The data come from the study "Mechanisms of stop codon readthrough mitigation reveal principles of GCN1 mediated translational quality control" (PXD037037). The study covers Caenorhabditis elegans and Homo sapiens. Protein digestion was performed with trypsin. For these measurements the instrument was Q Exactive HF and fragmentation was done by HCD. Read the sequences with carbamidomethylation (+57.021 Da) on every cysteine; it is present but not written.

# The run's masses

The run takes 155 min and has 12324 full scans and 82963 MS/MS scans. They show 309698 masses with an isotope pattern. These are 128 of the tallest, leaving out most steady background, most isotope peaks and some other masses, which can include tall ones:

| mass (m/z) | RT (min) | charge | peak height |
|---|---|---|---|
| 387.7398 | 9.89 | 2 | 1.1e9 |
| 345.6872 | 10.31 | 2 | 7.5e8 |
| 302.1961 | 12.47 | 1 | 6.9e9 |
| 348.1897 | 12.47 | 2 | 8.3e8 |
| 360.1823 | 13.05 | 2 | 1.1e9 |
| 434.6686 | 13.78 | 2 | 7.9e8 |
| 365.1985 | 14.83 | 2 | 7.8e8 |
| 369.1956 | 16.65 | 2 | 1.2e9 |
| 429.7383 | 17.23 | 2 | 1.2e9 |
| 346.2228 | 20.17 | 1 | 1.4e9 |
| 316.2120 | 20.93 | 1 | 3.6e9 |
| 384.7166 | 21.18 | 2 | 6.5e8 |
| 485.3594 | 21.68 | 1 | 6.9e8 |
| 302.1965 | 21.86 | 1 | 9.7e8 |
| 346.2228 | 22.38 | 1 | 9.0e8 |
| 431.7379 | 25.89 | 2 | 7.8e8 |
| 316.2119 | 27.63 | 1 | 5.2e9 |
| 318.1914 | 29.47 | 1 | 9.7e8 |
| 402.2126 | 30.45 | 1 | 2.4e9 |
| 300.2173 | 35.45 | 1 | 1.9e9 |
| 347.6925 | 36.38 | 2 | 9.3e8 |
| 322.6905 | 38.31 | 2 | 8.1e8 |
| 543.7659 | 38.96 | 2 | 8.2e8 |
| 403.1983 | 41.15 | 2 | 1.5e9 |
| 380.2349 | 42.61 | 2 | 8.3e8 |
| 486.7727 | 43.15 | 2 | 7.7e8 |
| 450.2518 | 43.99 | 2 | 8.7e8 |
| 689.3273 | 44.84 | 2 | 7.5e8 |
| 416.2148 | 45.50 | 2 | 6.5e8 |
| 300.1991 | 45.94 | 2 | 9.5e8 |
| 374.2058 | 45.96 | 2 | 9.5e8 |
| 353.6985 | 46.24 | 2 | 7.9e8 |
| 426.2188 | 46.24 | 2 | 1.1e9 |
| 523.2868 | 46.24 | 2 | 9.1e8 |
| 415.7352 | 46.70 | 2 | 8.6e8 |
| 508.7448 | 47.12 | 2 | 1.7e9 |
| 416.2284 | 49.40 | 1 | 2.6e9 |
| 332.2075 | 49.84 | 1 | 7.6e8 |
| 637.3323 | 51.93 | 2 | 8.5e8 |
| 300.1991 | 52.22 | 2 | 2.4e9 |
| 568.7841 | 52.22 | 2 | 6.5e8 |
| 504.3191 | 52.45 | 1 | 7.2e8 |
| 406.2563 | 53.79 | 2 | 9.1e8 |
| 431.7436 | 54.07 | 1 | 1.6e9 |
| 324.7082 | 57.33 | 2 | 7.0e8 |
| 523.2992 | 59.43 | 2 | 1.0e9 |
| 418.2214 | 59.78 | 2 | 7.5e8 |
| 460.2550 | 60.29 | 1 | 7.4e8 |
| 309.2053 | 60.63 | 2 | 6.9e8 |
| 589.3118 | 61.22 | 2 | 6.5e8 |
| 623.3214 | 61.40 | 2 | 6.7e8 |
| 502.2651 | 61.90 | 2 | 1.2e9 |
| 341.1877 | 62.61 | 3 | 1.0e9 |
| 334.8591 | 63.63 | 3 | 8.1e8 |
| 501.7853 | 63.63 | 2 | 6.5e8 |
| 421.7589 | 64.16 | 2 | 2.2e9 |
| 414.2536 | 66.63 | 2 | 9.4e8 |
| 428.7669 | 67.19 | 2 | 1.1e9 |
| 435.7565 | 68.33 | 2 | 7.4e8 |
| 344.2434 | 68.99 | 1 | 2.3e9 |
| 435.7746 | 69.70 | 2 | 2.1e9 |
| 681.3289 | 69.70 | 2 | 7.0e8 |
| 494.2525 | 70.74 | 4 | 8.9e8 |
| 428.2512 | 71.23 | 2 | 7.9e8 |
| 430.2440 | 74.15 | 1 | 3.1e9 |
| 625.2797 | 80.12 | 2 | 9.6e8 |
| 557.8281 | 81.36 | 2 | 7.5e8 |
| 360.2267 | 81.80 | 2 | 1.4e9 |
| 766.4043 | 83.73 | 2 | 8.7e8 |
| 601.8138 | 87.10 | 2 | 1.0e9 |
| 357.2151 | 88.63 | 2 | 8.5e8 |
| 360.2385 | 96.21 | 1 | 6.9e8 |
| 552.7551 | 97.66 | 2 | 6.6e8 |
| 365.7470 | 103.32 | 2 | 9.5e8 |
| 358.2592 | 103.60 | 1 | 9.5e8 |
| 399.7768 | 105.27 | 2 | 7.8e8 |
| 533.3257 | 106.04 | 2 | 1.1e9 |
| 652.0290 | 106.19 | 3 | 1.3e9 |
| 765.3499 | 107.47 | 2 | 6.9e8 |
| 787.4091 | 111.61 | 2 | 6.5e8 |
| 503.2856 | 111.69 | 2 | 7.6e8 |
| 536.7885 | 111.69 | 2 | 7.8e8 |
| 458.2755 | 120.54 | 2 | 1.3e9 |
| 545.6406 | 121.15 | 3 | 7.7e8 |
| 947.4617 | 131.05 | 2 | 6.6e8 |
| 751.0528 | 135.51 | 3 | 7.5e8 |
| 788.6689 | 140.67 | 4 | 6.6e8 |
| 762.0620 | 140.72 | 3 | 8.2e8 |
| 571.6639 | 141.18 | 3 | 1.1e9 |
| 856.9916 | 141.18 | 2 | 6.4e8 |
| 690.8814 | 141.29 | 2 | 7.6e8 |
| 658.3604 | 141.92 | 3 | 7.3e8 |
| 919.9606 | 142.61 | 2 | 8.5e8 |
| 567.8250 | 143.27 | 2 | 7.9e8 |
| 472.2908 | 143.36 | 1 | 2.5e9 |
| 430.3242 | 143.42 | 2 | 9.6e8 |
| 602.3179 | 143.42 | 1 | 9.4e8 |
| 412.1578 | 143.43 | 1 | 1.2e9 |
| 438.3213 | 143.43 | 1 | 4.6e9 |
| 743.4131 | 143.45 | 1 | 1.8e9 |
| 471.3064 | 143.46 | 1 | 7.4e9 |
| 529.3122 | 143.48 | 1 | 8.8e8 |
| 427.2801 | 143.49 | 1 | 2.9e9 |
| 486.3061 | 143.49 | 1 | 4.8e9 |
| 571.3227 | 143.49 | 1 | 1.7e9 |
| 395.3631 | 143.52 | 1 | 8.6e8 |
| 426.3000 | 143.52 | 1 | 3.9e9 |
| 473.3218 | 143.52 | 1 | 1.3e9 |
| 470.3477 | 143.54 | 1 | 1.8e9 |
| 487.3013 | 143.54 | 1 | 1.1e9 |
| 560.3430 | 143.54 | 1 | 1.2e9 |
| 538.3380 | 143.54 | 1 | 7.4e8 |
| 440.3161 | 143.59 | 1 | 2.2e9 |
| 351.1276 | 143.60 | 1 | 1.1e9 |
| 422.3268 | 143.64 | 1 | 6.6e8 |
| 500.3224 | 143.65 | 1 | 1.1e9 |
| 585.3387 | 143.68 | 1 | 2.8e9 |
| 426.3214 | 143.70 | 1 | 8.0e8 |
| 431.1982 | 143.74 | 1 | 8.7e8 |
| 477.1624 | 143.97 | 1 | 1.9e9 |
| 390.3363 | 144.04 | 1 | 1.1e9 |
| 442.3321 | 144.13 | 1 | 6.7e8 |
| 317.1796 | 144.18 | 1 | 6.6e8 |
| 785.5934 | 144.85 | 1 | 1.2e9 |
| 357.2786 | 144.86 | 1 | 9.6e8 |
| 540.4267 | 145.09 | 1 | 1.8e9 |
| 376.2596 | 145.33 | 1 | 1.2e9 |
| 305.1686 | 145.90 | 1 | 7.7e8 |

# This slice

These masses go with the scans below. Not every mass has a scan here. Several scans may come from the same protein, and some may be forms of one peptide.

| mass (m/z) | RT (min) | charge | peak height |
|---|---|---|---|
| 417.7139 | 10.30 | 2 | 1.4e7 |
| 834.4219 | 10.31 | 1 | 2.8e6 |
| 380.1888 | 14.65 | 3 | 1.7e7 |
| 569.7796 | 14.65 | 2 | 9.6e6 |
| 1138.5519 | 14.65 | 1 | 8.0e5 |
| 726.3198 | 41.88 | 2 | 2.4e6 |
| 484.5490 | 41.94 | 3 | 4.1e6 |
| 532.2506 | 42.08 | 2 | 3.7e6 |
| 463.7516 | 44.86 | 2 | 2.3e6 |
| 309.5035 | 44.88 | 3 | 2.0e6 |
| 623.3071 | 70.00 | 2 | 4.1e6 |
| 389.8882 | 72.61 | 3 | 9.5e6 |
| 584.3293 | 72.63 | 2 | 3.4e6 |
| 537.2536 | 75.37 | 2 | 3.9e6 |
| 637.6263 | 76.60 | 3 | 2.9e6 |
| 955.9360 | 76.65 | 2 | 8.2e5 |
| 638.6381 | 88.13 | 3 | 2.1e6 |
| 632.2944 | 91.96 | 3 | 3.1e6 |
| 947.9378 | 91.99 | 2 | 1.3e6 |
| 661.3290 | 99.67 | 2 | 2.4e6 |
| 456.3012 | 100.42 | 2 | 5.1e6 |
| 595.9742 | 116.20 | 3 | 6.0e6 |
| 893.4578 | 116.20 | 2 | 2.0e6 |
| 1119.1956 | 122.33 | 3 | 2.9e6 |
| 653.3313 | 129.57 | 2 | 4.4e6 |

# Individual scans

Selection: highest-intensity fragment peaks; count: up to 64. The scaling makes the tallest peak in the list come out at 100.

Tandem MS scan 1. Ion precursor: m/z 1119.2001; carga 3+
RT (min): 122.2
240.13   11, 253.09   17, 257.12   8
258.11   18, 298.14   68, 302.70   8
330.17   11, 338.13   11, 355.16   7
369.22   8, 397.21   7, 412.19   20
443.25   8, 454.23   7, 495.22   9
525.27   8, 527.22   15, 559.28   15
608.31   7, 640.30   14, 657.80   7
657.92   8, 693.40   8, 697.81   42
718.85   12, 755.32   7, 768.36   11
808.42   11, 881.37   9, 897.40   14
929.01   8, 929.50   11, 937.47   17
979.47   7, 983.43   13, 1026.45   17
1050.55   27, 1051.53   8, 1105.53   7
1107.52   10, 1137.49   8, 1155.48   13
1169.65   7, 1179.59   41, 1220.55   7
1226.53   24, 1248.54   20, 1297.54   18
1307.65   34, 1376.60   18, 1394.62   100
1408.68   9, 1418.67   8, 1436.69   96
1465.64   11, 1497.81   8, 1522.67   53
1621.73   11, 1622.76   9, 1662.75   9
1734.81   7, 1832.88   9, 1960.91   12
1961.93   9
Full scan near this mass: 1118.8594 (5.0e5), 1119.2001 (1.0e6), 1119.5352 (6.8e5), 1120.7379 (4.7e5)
Peptide candidates:
- TVEIIHDELEQEPEAVGAPAAEEEQLDHQQ at M+1, 0.99
Protein: Small hydrophilic protein (CELE_F43G6.10, Q9XVX2)
Peaks accounted for: 1394.62 is y12 | 1436.69 is b12 | 298.14 is internal-PEA | 1522.67 is y14 | 697.81 is y12(2+) | 1179.59 is b10 | 1307.65 is b11 | 1050.55 is b9 | 1226.53 is y10 | 412.19 is y3 | 258.11 is y2-17 | 1376.60 is y12-18 | 937.47 is b8 | 253.09 is internal-HD | 1026.45 is y8 | 527.22 is y4 | 897.40 is y7 | 640.30 is y5 | 1155.48 is y9 | 718.85 is b12(2+) | 240.13 is internal-APA | 808.42 is b7 | 768.36 is y6 | 1621.73 is y15 | 1465.64 is y13 | 330.17 is b3 | 1832.88 is b16 | 495.22 is internal-IHDE | 693.40 is b6 | 1418.67 is b12-18 | 443.25 is b4 | 525.27 is internal-PEAVGA | 1137.49 is y9-18 | 257.12 is y2-18 | 397.21 is internal-PEAV | 355.16 is internal-QEP | 454.23 is internal-PEAVG

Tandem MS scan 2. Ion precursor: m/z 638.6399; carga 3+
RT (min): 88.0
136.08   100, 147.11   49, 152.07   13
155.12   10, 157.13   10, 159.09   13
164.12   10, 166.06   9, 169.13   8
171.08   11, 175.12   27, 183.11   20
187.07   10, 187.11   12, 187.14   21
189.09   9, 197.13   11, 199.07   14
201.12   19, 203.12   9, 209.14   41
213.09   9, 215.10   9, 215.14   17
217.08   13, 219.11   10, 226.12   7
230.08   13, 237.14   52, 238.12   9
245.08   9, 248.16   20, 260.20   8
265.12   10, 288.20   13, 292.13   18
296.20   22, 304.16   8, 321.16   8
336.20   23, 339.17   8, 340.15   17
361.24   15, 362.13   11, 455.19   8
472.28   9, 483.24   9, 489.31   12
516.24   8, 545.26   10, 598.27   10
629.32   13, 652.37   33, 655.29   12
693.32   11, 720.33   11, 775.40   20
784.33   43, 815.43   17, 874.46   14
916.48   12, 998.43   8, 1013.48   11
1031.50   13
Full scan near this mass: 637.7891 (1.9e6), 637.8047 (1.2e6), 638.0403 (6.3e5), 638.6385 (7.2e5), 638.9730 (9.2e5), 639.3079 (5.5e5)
Peptide candidates:
- VHVM(+15.99)DGEVDTYYQLTK, 0.99
Protein: Coronin-7 (pod-1, K8ESK9)
Peaks accounted for: 136.08 is imm Y | 237.14 is b2 | 147.11 is y1 | 784.33 is b7 | 209.14 is a2 | 652.37 is y5 | 336.20 is b3 | 187.14 is internal-LT-28 | 248.16 is y2 | 292.13 is internal-YQ | 215.14 is internal-LT | 815.43 is y6 | 361.24 is y3 | 199.07 is internal-DT-18 | 217.08 is internal-DT | 1031.50 is y8 | 655.29 is b6 | 916.48 is y7 | 489.31 is y4 | 187.11 is internal-VD-28 | 720.33 is b7-64 | 197.13 is internal-LT-18 | 187.07 is internal-GE | 265.12 is internal-TY | 598.27 is b5 | 189.09 is internal-DT-28 | 472.28 is y4-17 | 215.10 is internal-VD | 483.24 is b4 | 998.43 is b9

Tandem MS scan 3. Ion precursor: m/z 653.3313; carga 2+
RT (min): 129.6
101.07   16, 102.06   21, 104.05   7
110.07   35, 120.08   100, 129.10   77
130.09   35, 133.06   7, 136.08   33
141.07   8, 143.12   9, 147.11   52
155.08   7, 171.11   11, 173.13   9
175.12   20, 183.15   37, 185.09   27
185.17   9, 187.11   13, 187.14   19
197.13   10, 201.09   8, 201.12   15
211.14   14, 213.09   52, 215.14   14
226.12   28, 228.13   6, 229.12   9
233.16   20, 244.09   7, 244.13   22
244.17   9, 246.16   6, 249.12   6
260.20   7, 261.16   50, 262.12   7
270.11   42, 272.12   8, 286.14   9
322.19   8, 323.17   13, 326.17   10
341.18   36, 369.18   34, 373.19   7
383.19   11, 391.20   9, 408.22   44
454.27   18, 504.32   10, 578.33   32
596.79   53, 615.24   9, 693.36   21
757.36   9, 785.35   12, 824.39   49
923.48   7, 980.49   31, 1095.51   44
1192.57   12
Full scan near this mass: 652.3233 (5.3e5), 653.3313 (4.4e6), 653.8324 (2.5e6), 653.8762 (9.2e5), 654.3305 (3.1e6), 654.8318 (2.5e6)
Peptide candidates:
- LPDGVMDGIFNK, 0.99
Protein: Coronin-7 (pod-1, K8ESK9)
Peaks accounted for: 120.08 is imm F | 129.10 is y1-18 | 596.79 is y11(2+) | 213.09 is internal-PD | 147.11 is y1 | 261.16 is y2 | 824.39 is y7 | 1095.51 is y10 | 408.22 is y3 | 270.11 is internal-PDG | 183.15 is a2 | 130.09 is y1-17 | 369.18 is internal-PDGV | 578.33 is y5 | 980.49 is y9 | 185.09 is internal-PD-28 | 244.13 is y2-17 | 693.36 is y6 | 211.14 is b2 | 1192.57 is y11 | 785.35 is b8 | 383.19 is b4 | 171.11 is internal-GI | 326.17 is b3 | 143.12 is internal-GI-28 | 286.14 is internal-DGI | 757.36 is a8 | 615.24 is internal-PDGVMD | 391.20 is y3-17 | 272.12 is internal-DGV | 104.05 is imm M | 262.12 is internal-FN

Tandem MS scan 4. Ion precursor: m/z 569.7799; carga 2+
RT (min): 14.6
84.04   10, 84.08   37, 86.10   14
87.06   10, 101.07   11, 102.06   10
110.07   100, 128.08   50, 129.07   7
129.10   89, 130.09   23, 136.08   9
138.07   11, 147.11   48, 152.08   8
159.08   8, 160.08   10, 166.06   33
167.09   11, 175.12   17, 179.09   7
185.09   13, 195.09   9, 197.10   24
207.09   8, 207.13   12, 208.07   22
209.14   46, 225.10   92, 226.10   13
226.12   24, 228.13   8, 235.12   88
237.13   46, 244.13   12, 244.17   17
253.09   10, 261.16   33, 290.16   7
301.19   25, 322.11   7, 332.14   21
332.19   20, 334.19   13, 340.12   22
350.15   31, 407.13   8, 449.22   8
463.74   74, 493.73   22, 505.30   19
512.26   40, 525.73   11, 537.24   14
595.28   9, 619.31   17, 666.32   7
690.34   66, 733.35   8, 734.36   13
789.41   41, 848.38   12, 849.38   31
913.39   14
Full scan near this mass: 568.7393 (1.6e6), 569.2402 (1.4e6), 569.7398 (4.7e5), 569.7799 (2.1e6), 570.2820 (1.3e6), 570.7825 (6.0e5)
Peptide candidates:
- DPHVAGTEANK, 0.99
Protein: Glutamate carboxypeptidase 2 homolog (gcp-2.1, P91406)
Peaks accounted for: 110.07 is imm H | 129.10 is y1-18 | 463.74 is y9(2+) | 690.34 is y7 | 147.11 is y1 | 789.41 is y8 | 512.26 is y10(2+) | 84.08 is imm K-17 | 261.16 is y2 | 350.15 is b3 | 130.09 is y1-17 | 332.14 is b3-18 | 332.19 is y3 | 619.31 is y6 | 185.09 is a2 | 334.19 is internal-PHV | 244.13 is y2-17 | 102.06 is imm E | 84.04 is imm E-18 | 87.06 is imm N | 228.13 is internal-VAG | 449.22 is b4

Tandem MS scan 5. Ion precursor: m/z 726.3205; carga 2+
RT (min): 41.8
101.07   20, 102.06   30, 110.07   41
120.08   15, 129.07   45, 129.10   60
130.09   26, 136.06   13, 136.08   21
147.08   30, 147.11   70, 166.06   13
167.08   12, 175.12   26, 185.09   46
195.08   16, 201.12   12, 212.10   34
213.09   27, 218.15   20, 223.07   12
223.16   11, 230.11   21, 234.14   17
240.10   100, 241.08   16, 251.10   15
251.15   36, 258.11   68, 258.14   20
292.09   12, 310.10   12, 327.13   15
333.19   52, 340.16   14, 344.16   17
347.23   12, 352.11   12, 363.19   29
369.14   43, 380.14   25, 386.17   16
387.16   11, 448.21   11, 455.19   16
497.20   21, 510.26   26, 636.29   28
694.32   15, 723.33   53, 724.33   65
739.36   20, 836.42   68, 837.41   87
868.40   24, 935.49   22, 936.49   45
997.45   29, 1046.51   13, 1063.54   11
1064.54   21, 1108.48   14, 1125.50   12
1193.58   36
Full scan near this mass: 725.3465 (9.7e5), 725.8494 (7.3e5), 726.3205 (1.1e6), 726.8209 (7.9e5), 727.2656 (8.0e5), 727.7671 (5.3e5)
Peptide candidates:
- DPNQEETQFSEK, 0.99
Protein: Putative endoplasmic reticulum metallopeptidase 1-B (C44B7.11, Q18600)
Peaks accounted for: 147.11 is y1 | 129.10 is y1-18 | 185.09 is a2 | 102.06 is imm E | 997.45 is y8 | 363.19 is y3 | 213.09 is b2 | 510.26 is y4 | 130.09 is y1-17 | 868.40 is y7 | 739.36 is y6 | 101.07 is imm Q | 258.14 is y2-18 | 455.19 is b4 | 195.08 is b2-18 | 327.13 is b3 | 120.08 is imm F | 1108.48 is y9-17 | 340.16 is internal-PNQ | 310.10 is b3-17 | 1125.50 is y9
Apparently also in the isolation window: EQEQVLSSTDTGR (2+), giving 175.12 is y1 | 258.11 is b2 | 333.19 is y3 | 448.21 is y4 | 636.29 is y6 | 723.33 is y7 | 836.42 is y8 | 1063.54 is y10

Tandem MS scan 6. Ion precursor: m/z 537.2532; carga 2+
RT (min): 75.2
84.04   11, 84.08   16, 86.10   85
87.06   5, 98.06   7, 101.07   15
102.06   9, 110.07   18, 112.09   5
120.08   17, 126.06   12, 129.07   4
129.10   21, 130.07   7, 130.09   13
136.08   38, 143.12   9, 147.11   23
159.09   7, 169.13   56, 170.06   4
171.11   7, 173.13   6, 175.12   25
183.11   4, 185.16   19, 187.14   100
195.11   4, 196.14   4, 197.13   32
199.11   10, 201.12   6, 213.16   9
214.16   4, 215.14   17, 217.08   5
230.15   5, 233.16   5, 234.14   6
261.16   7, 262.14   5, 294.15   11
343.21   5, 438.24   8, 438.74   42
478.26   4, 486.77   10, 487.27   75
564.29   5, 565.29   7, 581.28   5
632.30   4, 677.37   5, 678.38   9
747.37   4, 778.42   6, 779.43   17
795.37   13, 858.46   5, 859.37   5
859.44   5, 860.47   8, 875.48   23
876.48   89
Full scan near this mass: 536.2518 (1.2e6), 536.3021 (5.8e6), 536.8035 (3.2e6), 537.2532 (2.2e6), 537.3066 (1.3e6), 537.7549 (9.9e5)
Peptide candidates:
- TLYDTWM(+15.99)K, 0.98
Protein: Glutamate carboxypeptidase 2 homolog (gcp-2.1, P91406)
Peaks accounted for: 187.14 is a2 | 86.10 is imm L/I | 136.08 is imm Y | 197.13 is b2-18 | 147.11 is y1 | 129.10 is y1-18 | 215.14 is b2 | 84.08 is imm K-17 | 130.09 is y1-17 | 795.37 is y6-64 | 294.15 is y2 | 159.09 is imm W | 230.15 is y2-64 | 859.37 is y6 | 581.28 is y4 | 632.30 is y5-64

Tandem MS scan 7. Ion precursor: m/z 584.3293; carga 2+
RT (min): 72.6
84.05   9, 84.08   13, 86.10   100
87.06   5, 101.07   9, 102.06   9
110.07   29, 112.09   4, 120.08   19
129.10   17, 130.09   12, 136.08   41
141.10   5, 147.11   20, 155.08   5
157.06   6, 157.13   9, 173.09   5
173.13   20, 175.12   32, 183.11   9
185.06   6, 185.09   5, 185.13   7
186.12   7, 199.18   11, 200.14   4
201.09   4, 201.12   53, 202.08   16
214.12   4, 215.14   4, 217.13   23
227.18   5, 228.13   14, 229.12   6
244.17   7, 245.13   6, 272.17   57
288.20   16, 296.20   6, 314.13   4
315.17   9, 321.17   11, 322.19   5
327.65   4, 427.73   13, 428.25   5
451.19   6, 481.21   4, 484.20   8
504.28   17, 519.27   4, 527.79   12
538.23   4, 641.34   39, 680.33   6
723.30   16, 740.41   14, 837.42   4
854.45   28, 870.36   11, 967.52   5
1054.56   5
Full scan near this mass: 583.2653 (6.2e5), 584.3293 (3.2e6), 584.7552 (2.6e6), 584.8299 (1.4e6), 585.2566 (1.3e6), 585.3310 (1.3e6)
Peptide candidates:
- LSINVHSELR, 0.99
Protein: Glutamate carboxypeptidase 2 homolog (gcp-2.1, P91406)
Peaks accounted for: 86.10 is imm L/I | 201.12 is b2 | 641.34 is y5 | 175.12 is y1 | 110.07 is imm H | 854.45 is y7 | 173.13 is a2 | 504.28 is y4 | 288.20 is y2 | 228.13 is internal-IN | 740.41 is y6 | 427.73 is y7(2+) | 527.79 is y9(2+) | 321.17 is y5(2+) | 183.11 is b2-18 | 315.17 is internal-SIN | 102.06 is imm E | 84.05 is imm E-18 | 186.12 is internal-NV-28 | 296.20 is b3-18 | 87.06 is imm N | 1054.56 is y9 | 200.14 is internal-IN-28 | 214.12 is internal-NV | 837.42 is y7-17 | 112.09 is imm R-17 | 519.27 is y9-17(2+)

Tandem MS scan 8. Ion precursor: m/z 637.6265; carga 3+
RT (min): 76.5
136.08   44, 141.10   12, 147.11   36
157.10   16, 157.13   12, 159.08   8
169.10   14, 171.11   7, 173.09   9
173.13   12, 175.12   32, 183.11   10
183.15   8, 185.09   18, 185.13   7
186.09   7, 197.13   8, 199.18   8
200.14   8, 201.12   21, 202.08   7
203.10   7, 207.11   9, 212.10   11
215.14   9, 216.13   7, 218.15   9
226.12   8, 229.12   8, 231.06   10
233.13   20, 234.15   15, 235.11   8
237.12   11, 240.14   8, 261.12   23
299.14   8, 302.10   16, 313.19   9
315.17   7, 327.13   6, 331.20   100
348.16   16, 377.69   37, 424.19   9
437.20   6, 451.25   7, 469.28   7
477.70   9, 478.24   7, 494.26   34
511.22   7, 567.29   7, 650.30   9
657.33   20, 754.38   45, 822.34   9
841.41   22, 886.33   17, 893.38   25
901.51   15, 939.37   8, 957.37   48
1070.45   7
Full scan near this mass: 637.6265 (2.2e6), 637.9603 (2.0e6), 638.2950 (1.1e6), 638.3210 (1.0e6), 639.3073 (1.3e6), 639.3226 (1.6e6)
Peptide candidates:
- GSLM(+15.99)HGDGDALSPYYPSK, 0.99
Protein: Glutamate carboxypeptidase 2 homolog (gcp-2.1, P91406)
Peaks accounted for: 331.20 is y3 | 957.37 is b10 | 754.38 is y6 | 136.08 is imm Y | 377.69 is y6(2+) | 147.11 is y1 | 494.26 is y4 | 893.38 is b10-64 | 261.12 is internal-LM(+15.99) | 841.41 is y7 | 201.12 is internal-SL | 657.33 is y5 | 185.09 is internal-SP | 886.33 is b9 | 348.16 is internal-SLM(+15.99) | 157.10 is y3-18(2+) | 234.15 is y2 | 157.13 is internal-AL-28 | 173.13 is internal-SL-28 | 183.11 is internal-SL-18 | 424.19 is internal-PYY | 313.19 is y3-18 | 822.34 is b9-64 | 299.14 is internal-YY-28 | 939.37 is b10-18 | 240.14 is b3-18 | 478.24 is b5-64 | 1070.45 is b11 | 185.13 is internal-AL | 511.22 is internal-SPYY | 216.13 is y2-18 | 327.13 is internal-YY

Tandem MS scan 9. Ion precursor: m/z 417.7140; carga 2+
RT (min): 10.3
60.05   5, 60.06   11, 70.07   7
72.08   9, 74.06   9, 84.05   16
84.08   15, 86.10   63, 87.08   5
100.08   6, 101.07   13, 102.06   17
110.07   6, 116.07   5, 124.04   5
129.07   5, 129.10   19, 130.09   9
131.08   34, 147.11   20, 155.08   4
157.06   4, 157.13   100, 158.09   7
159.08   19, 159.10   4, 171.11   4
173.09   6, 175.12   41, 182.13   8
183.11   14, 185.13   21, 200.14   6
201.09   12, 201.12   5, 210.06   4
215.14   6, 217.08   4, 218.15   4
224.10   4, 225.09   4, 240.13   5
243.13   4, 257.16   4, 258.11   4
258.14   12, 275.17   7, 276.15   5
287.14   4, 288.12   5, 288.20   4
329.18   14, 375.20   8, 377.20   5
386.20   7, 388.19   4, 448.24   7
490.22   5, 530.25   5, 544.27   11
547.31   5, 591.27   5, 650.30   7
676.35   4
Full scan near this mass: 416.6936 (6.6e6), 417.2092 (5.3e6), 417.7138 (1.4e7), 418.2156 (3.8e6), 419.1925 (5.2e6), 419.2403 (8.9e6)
Peptide candidates:
- SAEVATEK, 0.99
Protein: Dosage compensation protein dpy-30 (dpy-30, Q10661)
Peaks accounted for: 131.08 is a2 | 147.11 is y1 | 159.08 is b2 | 129.10 is y1-18 | 102.06 is imm E | 84.05 is imm E-18 | 84.08 is imm K-17 | 258.14 is y2-18 | 130.09 is y1-17 | 74.06 is imm T | 72.08 is imm V | 448.24 is y4 | 288.12 is b3 | 547.31 is y5 | 276.15 is y2 | 377.20 is y3 | 60.05 is a1 | 676.35 is y6

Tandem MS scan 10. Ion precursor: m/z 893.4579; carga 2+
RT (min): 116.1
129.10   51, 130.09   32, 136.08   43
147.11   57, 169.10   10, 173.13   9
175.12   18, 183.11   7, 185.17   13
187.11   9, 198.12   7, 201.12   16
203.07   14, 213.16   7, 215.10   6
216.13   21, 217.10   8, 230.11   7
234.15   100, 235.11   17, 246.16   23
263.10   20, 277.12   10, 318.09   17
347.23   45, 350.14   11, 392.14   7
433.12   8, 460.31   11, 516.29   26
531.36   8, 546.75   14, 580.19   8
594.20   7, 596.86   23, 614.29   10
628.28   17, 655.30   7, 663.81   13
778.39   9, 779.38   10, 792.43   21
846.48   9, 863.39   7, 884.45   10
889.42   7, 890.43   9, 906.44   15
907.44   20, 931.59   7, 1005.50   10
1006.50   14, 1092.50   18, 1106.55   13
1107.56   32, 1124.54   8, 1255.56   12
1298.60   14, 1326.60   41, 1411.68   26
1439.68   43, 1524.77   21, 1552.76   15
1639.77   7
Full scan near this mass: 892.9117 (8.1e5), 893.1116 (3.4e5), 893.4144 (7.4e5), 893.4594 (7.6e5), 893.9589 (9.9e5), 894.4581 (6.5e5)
Peptide candidates:
- SDFEDIRTQYALLSK, 0.99
Protein: Glutamate carboxypeptidase 2 homolog (gcp-2.1, P91406)
Peaks accounted for: 234.15 is y2 | 147.11 is y1 | 129.10 is y1-18 | 347.23 is y3 | 136.08 is imm Y | 1439.68 is b12 | 1326.60 is b11 | 130.09 is y1-17 | 1411.68 is a12 | 596.86 is y10(2+) | 216.13 is y2-18 | 792.43 is y13(2+) | 1524.77 is a13 | 263.10 is internal-DF | 1092.50 is b9 | 235.11 is internal-YA | 628.28 is b10(2+) | 201.12 is internal-LS | 1552.76 is b13 | 546.75 is b9(2+) | 1298.60 is a11 | 203.07 is b2 | 663.81 is b11(2+) | 1255.56 is b10 | 460.31 is y4 | 350.14 is b3 | 277.12 is internal-FE | 884.45 is p-18(2+) | 173.13 is internal-LS-28 | 531.36 is y5 | 392.14 is internal-DFE | 230.11 is internal-TQ | 863.39 is b7 | 655.30 is b11-17(2+) | 594.20 is b5 | 183.11 is internal-LS-18

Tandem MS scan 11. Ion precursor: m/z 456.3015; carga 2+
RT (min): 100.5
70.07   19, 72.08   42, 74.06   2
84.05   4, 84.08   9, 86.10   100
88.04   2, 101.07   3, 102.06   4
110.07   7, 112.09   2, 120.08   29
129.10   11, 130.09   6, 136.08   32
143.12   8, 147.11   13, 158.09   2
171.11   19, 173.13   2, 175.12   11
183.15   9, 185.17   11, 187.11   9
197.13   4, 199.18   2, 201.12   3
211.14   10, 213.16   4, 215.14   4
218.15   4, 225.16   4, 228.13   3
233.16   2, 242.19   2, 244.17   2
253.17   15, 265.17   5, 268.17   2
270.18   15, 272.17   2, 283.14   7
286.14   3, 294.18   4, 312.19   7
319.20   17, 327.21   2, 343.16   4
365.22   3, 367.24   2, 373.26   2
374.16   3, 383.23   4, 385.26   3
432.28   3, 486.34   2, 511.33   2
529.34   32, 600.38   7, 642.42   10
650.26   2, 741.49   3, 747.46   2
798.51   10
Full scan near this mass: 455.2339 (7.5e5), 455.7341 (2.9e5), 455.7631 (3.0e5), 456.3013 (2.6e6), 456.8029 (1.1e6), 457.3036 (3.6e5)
Peptide candidates:
- LGVLPITAK, 0.99
Protein: Coronin-7 (pod-1, K8ESK9)
Peaks accounted for: 86.10 is imm L/I | 72.08 is imm V | 529.34 is y5 | 70.07 is imm P | 171.11 is b2 | 319.20 is y3 | 270.18 is b3 | 147.11 is y1 | 129.10 is y1-18 | 185.17 is internal-VL-28 | 211.14 is internal-LP | 642.42 is y6 | 798.51 is y8 | 183.15 is internal-LP-28 | 84.08 is imm K-17 | 143.12 is a2 | 312.19 is internal-PIT | 130.09 is y1-17 | 265.17 is y5(2+) | 218.15 is y2 | 197.13 is internal-IT-18 | 213.16 is internal-VL | 294.18 is internal-PIT-18 | 215.14 is internal-IT | 432.28 is y4 | 741.49 is y7 | 201.12 is y2-17 | 74.06 is imm T | 511.33 is y5-18 | 367.24 is internal-GVLP | 242.19 is a3

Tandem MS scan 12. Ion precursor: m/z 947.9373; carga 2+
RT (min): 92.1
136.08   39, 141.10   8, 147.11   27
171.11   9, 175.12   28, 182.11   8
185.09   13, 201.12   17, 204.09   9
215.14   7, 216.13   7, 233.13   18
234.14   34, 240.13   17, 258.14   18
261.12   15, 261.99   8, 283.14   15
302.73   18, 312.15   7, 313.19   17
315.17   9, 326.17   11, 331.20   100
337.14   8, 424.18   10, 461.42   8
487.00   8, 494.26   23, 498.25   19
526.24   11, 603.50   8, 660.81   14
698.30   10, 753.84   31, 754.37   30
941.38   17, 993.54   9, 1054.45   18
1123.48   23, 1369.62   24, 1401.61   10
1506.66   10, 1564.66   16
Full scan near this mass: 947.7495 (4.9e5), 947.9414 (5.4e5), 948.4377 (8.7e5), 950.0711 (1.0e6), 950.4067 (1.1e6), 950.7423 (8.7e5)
Against scan 8, this peptide measures about 16.00 Da lighter. Shared peaks include scan 8's y1, y2, y3, y4 and y6. Shifted by that mass: scan 8's b10 to 941.38, b11 to 1054.45.
Peptide candidates:
- GSLMHGDGDALSPYYPSK, 0.99
Protein: Glutamate carboxypeptidase 2 homolog (gcp-2.1, P91406)
Peaks accounted for: 331.20 is y3 | 136.08 is imm Y | 234.14 is y2 | 753.84 is y14(2+) | 754.37 is y6 | 147.11 is y1 | 1369.62 is y13 | 494.26 is y4 | 1123.48 is b12-18 | 498.25 is a5 | 258.14 is b3 | 1054.45 is b11 | 233.13 is internal-PY-28 | 201.12 is internal-SL | 240.13 is b3-18 | 941.38 is b10 | 313.19 is y3-18 | 1564.66 is b15 | 261.12 is internal-PY | 185.09 is internal-SP | 526.24 is b5 | 1506.66 is y14 | 1401.61 is b14 | 424.18 is internal-PYY | 698.30 is b7 | 216.13 is y2-18

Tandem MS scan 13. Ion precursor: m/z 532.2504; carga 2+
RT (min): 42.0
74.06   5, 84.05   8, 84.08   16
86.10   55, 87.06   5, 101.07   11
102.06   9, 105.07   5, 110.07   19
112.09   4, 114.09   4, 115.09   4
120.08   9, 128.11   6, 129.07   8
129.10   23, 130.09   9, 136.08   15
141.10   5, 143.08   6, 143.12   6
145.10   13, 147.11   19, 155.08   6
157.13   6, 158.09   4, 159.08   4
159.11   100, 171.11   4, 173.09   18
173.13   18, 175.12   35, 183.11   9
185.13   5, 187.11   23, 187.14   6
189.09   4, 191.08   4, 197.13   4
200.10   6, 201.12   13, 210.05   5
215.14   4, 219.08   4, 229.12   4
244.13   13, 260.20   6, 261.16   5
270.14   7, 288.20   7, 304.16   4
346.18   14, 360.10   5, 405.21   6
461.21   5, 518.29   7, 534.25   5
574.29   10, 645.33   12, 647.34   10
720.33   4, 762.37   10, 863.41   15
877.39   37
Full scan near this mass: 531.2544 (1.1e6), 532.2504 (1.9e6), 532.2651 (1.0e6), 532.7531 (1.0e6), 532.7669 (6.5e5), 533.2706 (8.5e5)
Peptide candidates:
- SVDDEITER, 0.99
Protein: Zinc finger DHHC domain-containing protein 4 (dhhc-4, Q8I0G4)
Peaks accounted for: 159.11 is a2 | 86.10 is imm L/I | 877.39 is y7 | 175.12 is y1 | 187.11 is b2 | 647.34 is y5 | 762.37 is y6 | 102.06 is imm E | 84.05 is imm E-18 | 518.29 is y4 | 405.21 is y3 | 74.06 is imm T | 360.10 is internal-DDE | 112.09 is imm R-17 | 304.16 is y2 | 158.09 is y1-17

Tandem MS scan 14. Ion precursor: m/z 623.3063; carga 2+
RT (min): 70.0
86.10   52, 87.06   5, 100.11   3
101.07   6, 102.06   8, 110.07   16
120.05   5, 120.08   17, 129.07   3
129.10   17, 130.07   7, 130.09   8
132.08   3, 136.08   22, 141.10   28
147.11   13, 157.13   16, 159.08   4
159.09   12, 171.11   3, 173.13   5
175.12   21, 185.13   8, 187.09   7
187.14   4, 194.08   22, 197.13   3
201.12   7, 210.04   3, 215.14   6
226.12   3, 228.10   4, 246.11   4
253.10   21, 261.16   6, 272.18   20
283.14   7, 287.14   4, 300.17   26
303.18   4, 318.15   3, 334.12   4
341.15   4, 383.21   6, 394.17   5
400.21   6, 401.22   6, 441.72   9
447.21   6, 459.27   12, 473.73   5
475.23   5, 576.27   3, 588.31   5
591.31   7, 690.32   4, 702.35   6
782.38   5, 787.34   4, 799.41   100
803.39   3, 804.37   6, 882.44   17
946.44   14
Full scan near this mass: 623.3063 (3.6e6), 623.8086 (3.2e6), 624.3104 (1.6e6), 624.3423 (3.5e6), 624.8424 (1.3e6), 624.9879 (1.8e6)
Peptide candidates:
- IWM(+15.99)PNEGVQR, 0.99
Protein: Glutamate carboxypeptidase 2 homolog (gcp-2.1, P91406)
Peaks accounted for: 799.41 is y7 | 86.10 is imm L/I | 300.17 is b2 | 175.12 is y1 | 272.18 is a2 | 882.44 is y8-64 | 946.44 is y8 | 159.09 is imm W | 459.27 is y4 | 441.72 is y8-64(2+) | 102.06 is imm E | 591.31 is p-64(2+) | 447.21 is b3 | 400.21 is y7(2+) | 101.07 is imm Q | 383.21 is b3-64 | 702.35 is y6 | 782.38 is y7-17 | 87.06 is imm N | 588.31 is y5 | 473.73 is y8(2+) | 334.12 is internal-WM(+15.99) | 787.34 is b6 | 303.18 is y2 | 341.15 is internal-PNE

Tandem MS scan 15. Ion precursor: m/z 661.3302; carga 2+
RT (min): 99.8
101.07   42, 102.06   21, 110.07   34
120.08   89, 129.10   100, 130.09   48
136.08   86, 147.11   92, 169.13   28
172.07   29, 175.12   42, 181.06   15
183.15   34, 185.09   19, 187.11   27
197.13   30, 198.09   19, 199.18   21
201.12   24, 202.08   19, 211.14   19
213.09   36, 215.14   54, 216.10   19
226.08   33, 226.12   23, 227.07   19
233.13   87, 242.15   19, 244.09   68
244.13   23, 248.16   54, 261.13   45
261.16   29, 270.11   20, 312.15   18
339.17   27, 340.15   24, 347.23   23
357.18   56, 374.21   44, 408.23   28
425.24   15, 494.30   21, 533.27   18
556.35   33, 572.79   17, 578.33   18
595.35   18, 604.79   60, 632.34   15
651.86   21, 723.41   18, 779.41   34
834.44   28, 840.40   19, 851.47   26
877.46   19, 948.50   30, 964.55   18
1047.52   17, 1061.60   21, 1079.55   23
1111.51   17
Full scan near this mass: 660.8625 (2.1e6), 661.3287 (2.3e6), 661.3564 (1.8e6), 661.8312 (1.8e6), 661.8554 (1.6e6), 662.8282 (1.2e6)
Compared with scan 3, the neutral mass is about 16.00 Da heavier. The peaks in common include scan 3's b2, y1, y2, y3 and y5. Shifted by that mass, divided by the ion's charge: that scan's y10 to 1111.51, y11(2+) to 604.79.
Peptide candidates:
- LPDGVM(+15.99)DGIFNK, 0.99
Protein: Coronin-7 (pod-1, K8ESK9)
Peaks accounted for: 129.10 is y1-18 | 147.11 is y1 | 120.08 is imm F | 604.79 is y11(2+) | 130.09 is y1-17 | 183.15 is a2 | 261.16 is y2 | 408.23 is y3 | 244.13 is y2-17 | 270.11 is internal-PDG | 211.14 is b2 | 578.33 is y5 | 1111.51 is y10 | 1047.52 is y10-64 | 572.79 is y11-64(2+)
Apparently also in the isolation window: QDLIQQTFVTK (2+), giving 244.09 is b2 | 248.16 is y2 | 347.23 is y3 | 357.18 is b3 | 494.30 is y4 | 595.35 is y5 | 851.47 is y7 | 964.55 is y8

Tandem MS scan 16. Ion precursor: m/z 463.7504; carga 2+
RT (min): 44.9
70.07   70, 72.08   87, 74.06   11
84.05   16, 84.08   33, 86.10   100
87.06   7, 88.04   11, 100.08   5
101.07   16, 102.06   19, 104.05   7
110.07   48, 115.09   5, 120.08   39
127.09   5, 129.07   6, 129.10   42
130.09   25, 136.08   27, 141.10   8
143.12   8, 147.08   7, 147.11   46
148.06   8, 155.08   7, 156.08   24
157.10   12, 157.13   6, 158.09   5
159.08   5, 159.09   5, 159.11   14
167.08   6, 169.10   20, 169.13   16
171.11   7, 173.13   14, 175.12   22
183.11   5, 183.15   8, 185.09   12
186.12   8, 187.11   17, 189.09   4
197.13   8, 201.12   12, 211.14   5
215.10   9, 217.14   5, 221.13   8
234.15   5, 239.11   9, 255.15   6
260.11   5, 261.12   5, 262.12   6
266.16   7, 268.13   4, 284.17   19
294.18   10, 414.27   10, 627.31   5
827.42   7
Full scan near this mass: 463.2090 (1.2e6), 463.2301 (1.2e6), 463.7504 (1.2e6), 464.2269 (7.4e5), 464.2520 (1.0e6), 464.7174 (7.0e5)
Peptide candidates:
- VSIDDIHK, 0.98
Protein: Glutamate carboxypeptidase 2 homolog (gcp-2.1, P91406)
Peaks accounted for: 86.10 is imm L/I | 72.08 is imm V | 110.07 is imm H | 147.11 is y1 | 129.10 is y1-18 | 84.08 is imm K-17 | 130.09 is y1-17 | 169.10 is b2-18 | 284.17 is y2 | 187.11 is b2 | 159.11 is a2 | 88.04 is imm D | 266.16 is y2-18 | 627.31 is y5

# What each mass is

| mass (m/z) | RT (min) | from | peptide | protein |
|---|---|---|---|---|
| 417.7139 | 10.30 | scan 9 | SAEVATEK | dpy-30 |
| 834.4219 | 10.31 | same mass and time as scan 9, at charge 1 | SAEVATEK | dpy-30 |
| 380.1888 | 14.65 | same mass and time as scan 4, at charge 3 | DPHVAGTEANK | gcp-2.1 |
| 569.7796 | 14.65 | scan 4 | DPHVAGTEANK | gcp-2.1 |
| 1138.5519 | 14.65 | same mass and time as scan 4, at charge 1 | DPHVAGTEANK | gcp-2.1 |
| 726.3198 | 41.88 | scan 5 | DPNQEETQFSEK | C44B7.11 |
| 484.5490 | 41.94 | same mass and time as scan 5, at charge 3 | DPNQEETQFSEK | C44B7.11 |
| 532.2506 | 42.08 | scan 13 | SVDDEITER | dhhc-4 |
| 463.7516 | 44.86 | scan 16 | VSIDDIHK | gcp-2.1 |
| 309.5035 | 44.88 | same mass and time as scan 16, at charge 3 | VSIDDIHK | gcp-2.1 |
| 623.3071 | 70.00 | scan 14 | IWM(+15.99)PNEGVQR | gcp-2.1 |
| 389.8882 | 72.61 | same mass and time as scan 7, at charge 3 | LSINVHSELR | gcp-2.1 |
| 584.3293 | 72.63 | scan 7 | LSINVHSELR | gcp-2.1 |
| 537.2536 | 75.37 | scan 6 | TLYDTWM(+15.99)K | gcp-2.1 |
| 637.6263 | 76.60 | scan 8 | GSLM(+15.99)HGDGDALSPYYPSK | gcp-2.1 |
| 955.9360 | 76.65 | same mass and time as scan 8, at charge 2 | GSLM(+15.99)HGDGDALSPYYPSK | gcp-2.1 |
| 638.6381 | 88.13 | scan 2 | VHVM(+15.99)DGEVDTYYQLTK | pod-1 |
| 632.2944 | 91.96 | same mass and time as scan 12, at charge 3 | GSLMHGDGDALSPYYPSK | gcp-2.1 |
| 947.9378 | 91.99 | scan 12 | GSLMHGDGDALSPYYPSK | gcp-2.1 |
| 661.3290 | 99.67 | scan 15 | LPDGVM(+15.99)DGIFNK | pod-1 |
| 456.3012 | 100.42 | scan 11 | LGVLPITAK | pod-1 |
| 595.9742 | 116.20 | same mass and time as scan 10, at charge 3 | SDFEDIRTQYALLSK | gcp-2.1 |
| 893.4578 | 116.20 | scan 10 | SDFEDIRTQYALLSK | gcp-2.1 |
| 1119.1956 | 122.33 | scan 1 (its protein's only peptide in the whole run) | TVEIIHDELEQEPEAVGAPAAEEEQLDHQQ at M+1 | Small hydrophilic protein (Q9XVX2) (rests on one peptide) |
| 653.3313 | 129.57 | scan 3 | LPDGVMDGIFNK | pod-1 |

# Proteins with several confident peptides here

- Scans 2, 3, 11 and 15: 3 peptides of Coronin-7 (pod-1, K8ESK9). These scans cover residues 101-109, 366-381 and 661-672 of its 1136 residues.
- Scans 4, 6, 7, 8, 10, 12, 14 and 16: 7 peptides of Glutamate carboxypeptidase 2 homolog (gcp-2.1, P91406). These scans cover residues 55-62, 87-97, 256-283, 352-361, 505-512 and 634-648 of its 770 residues.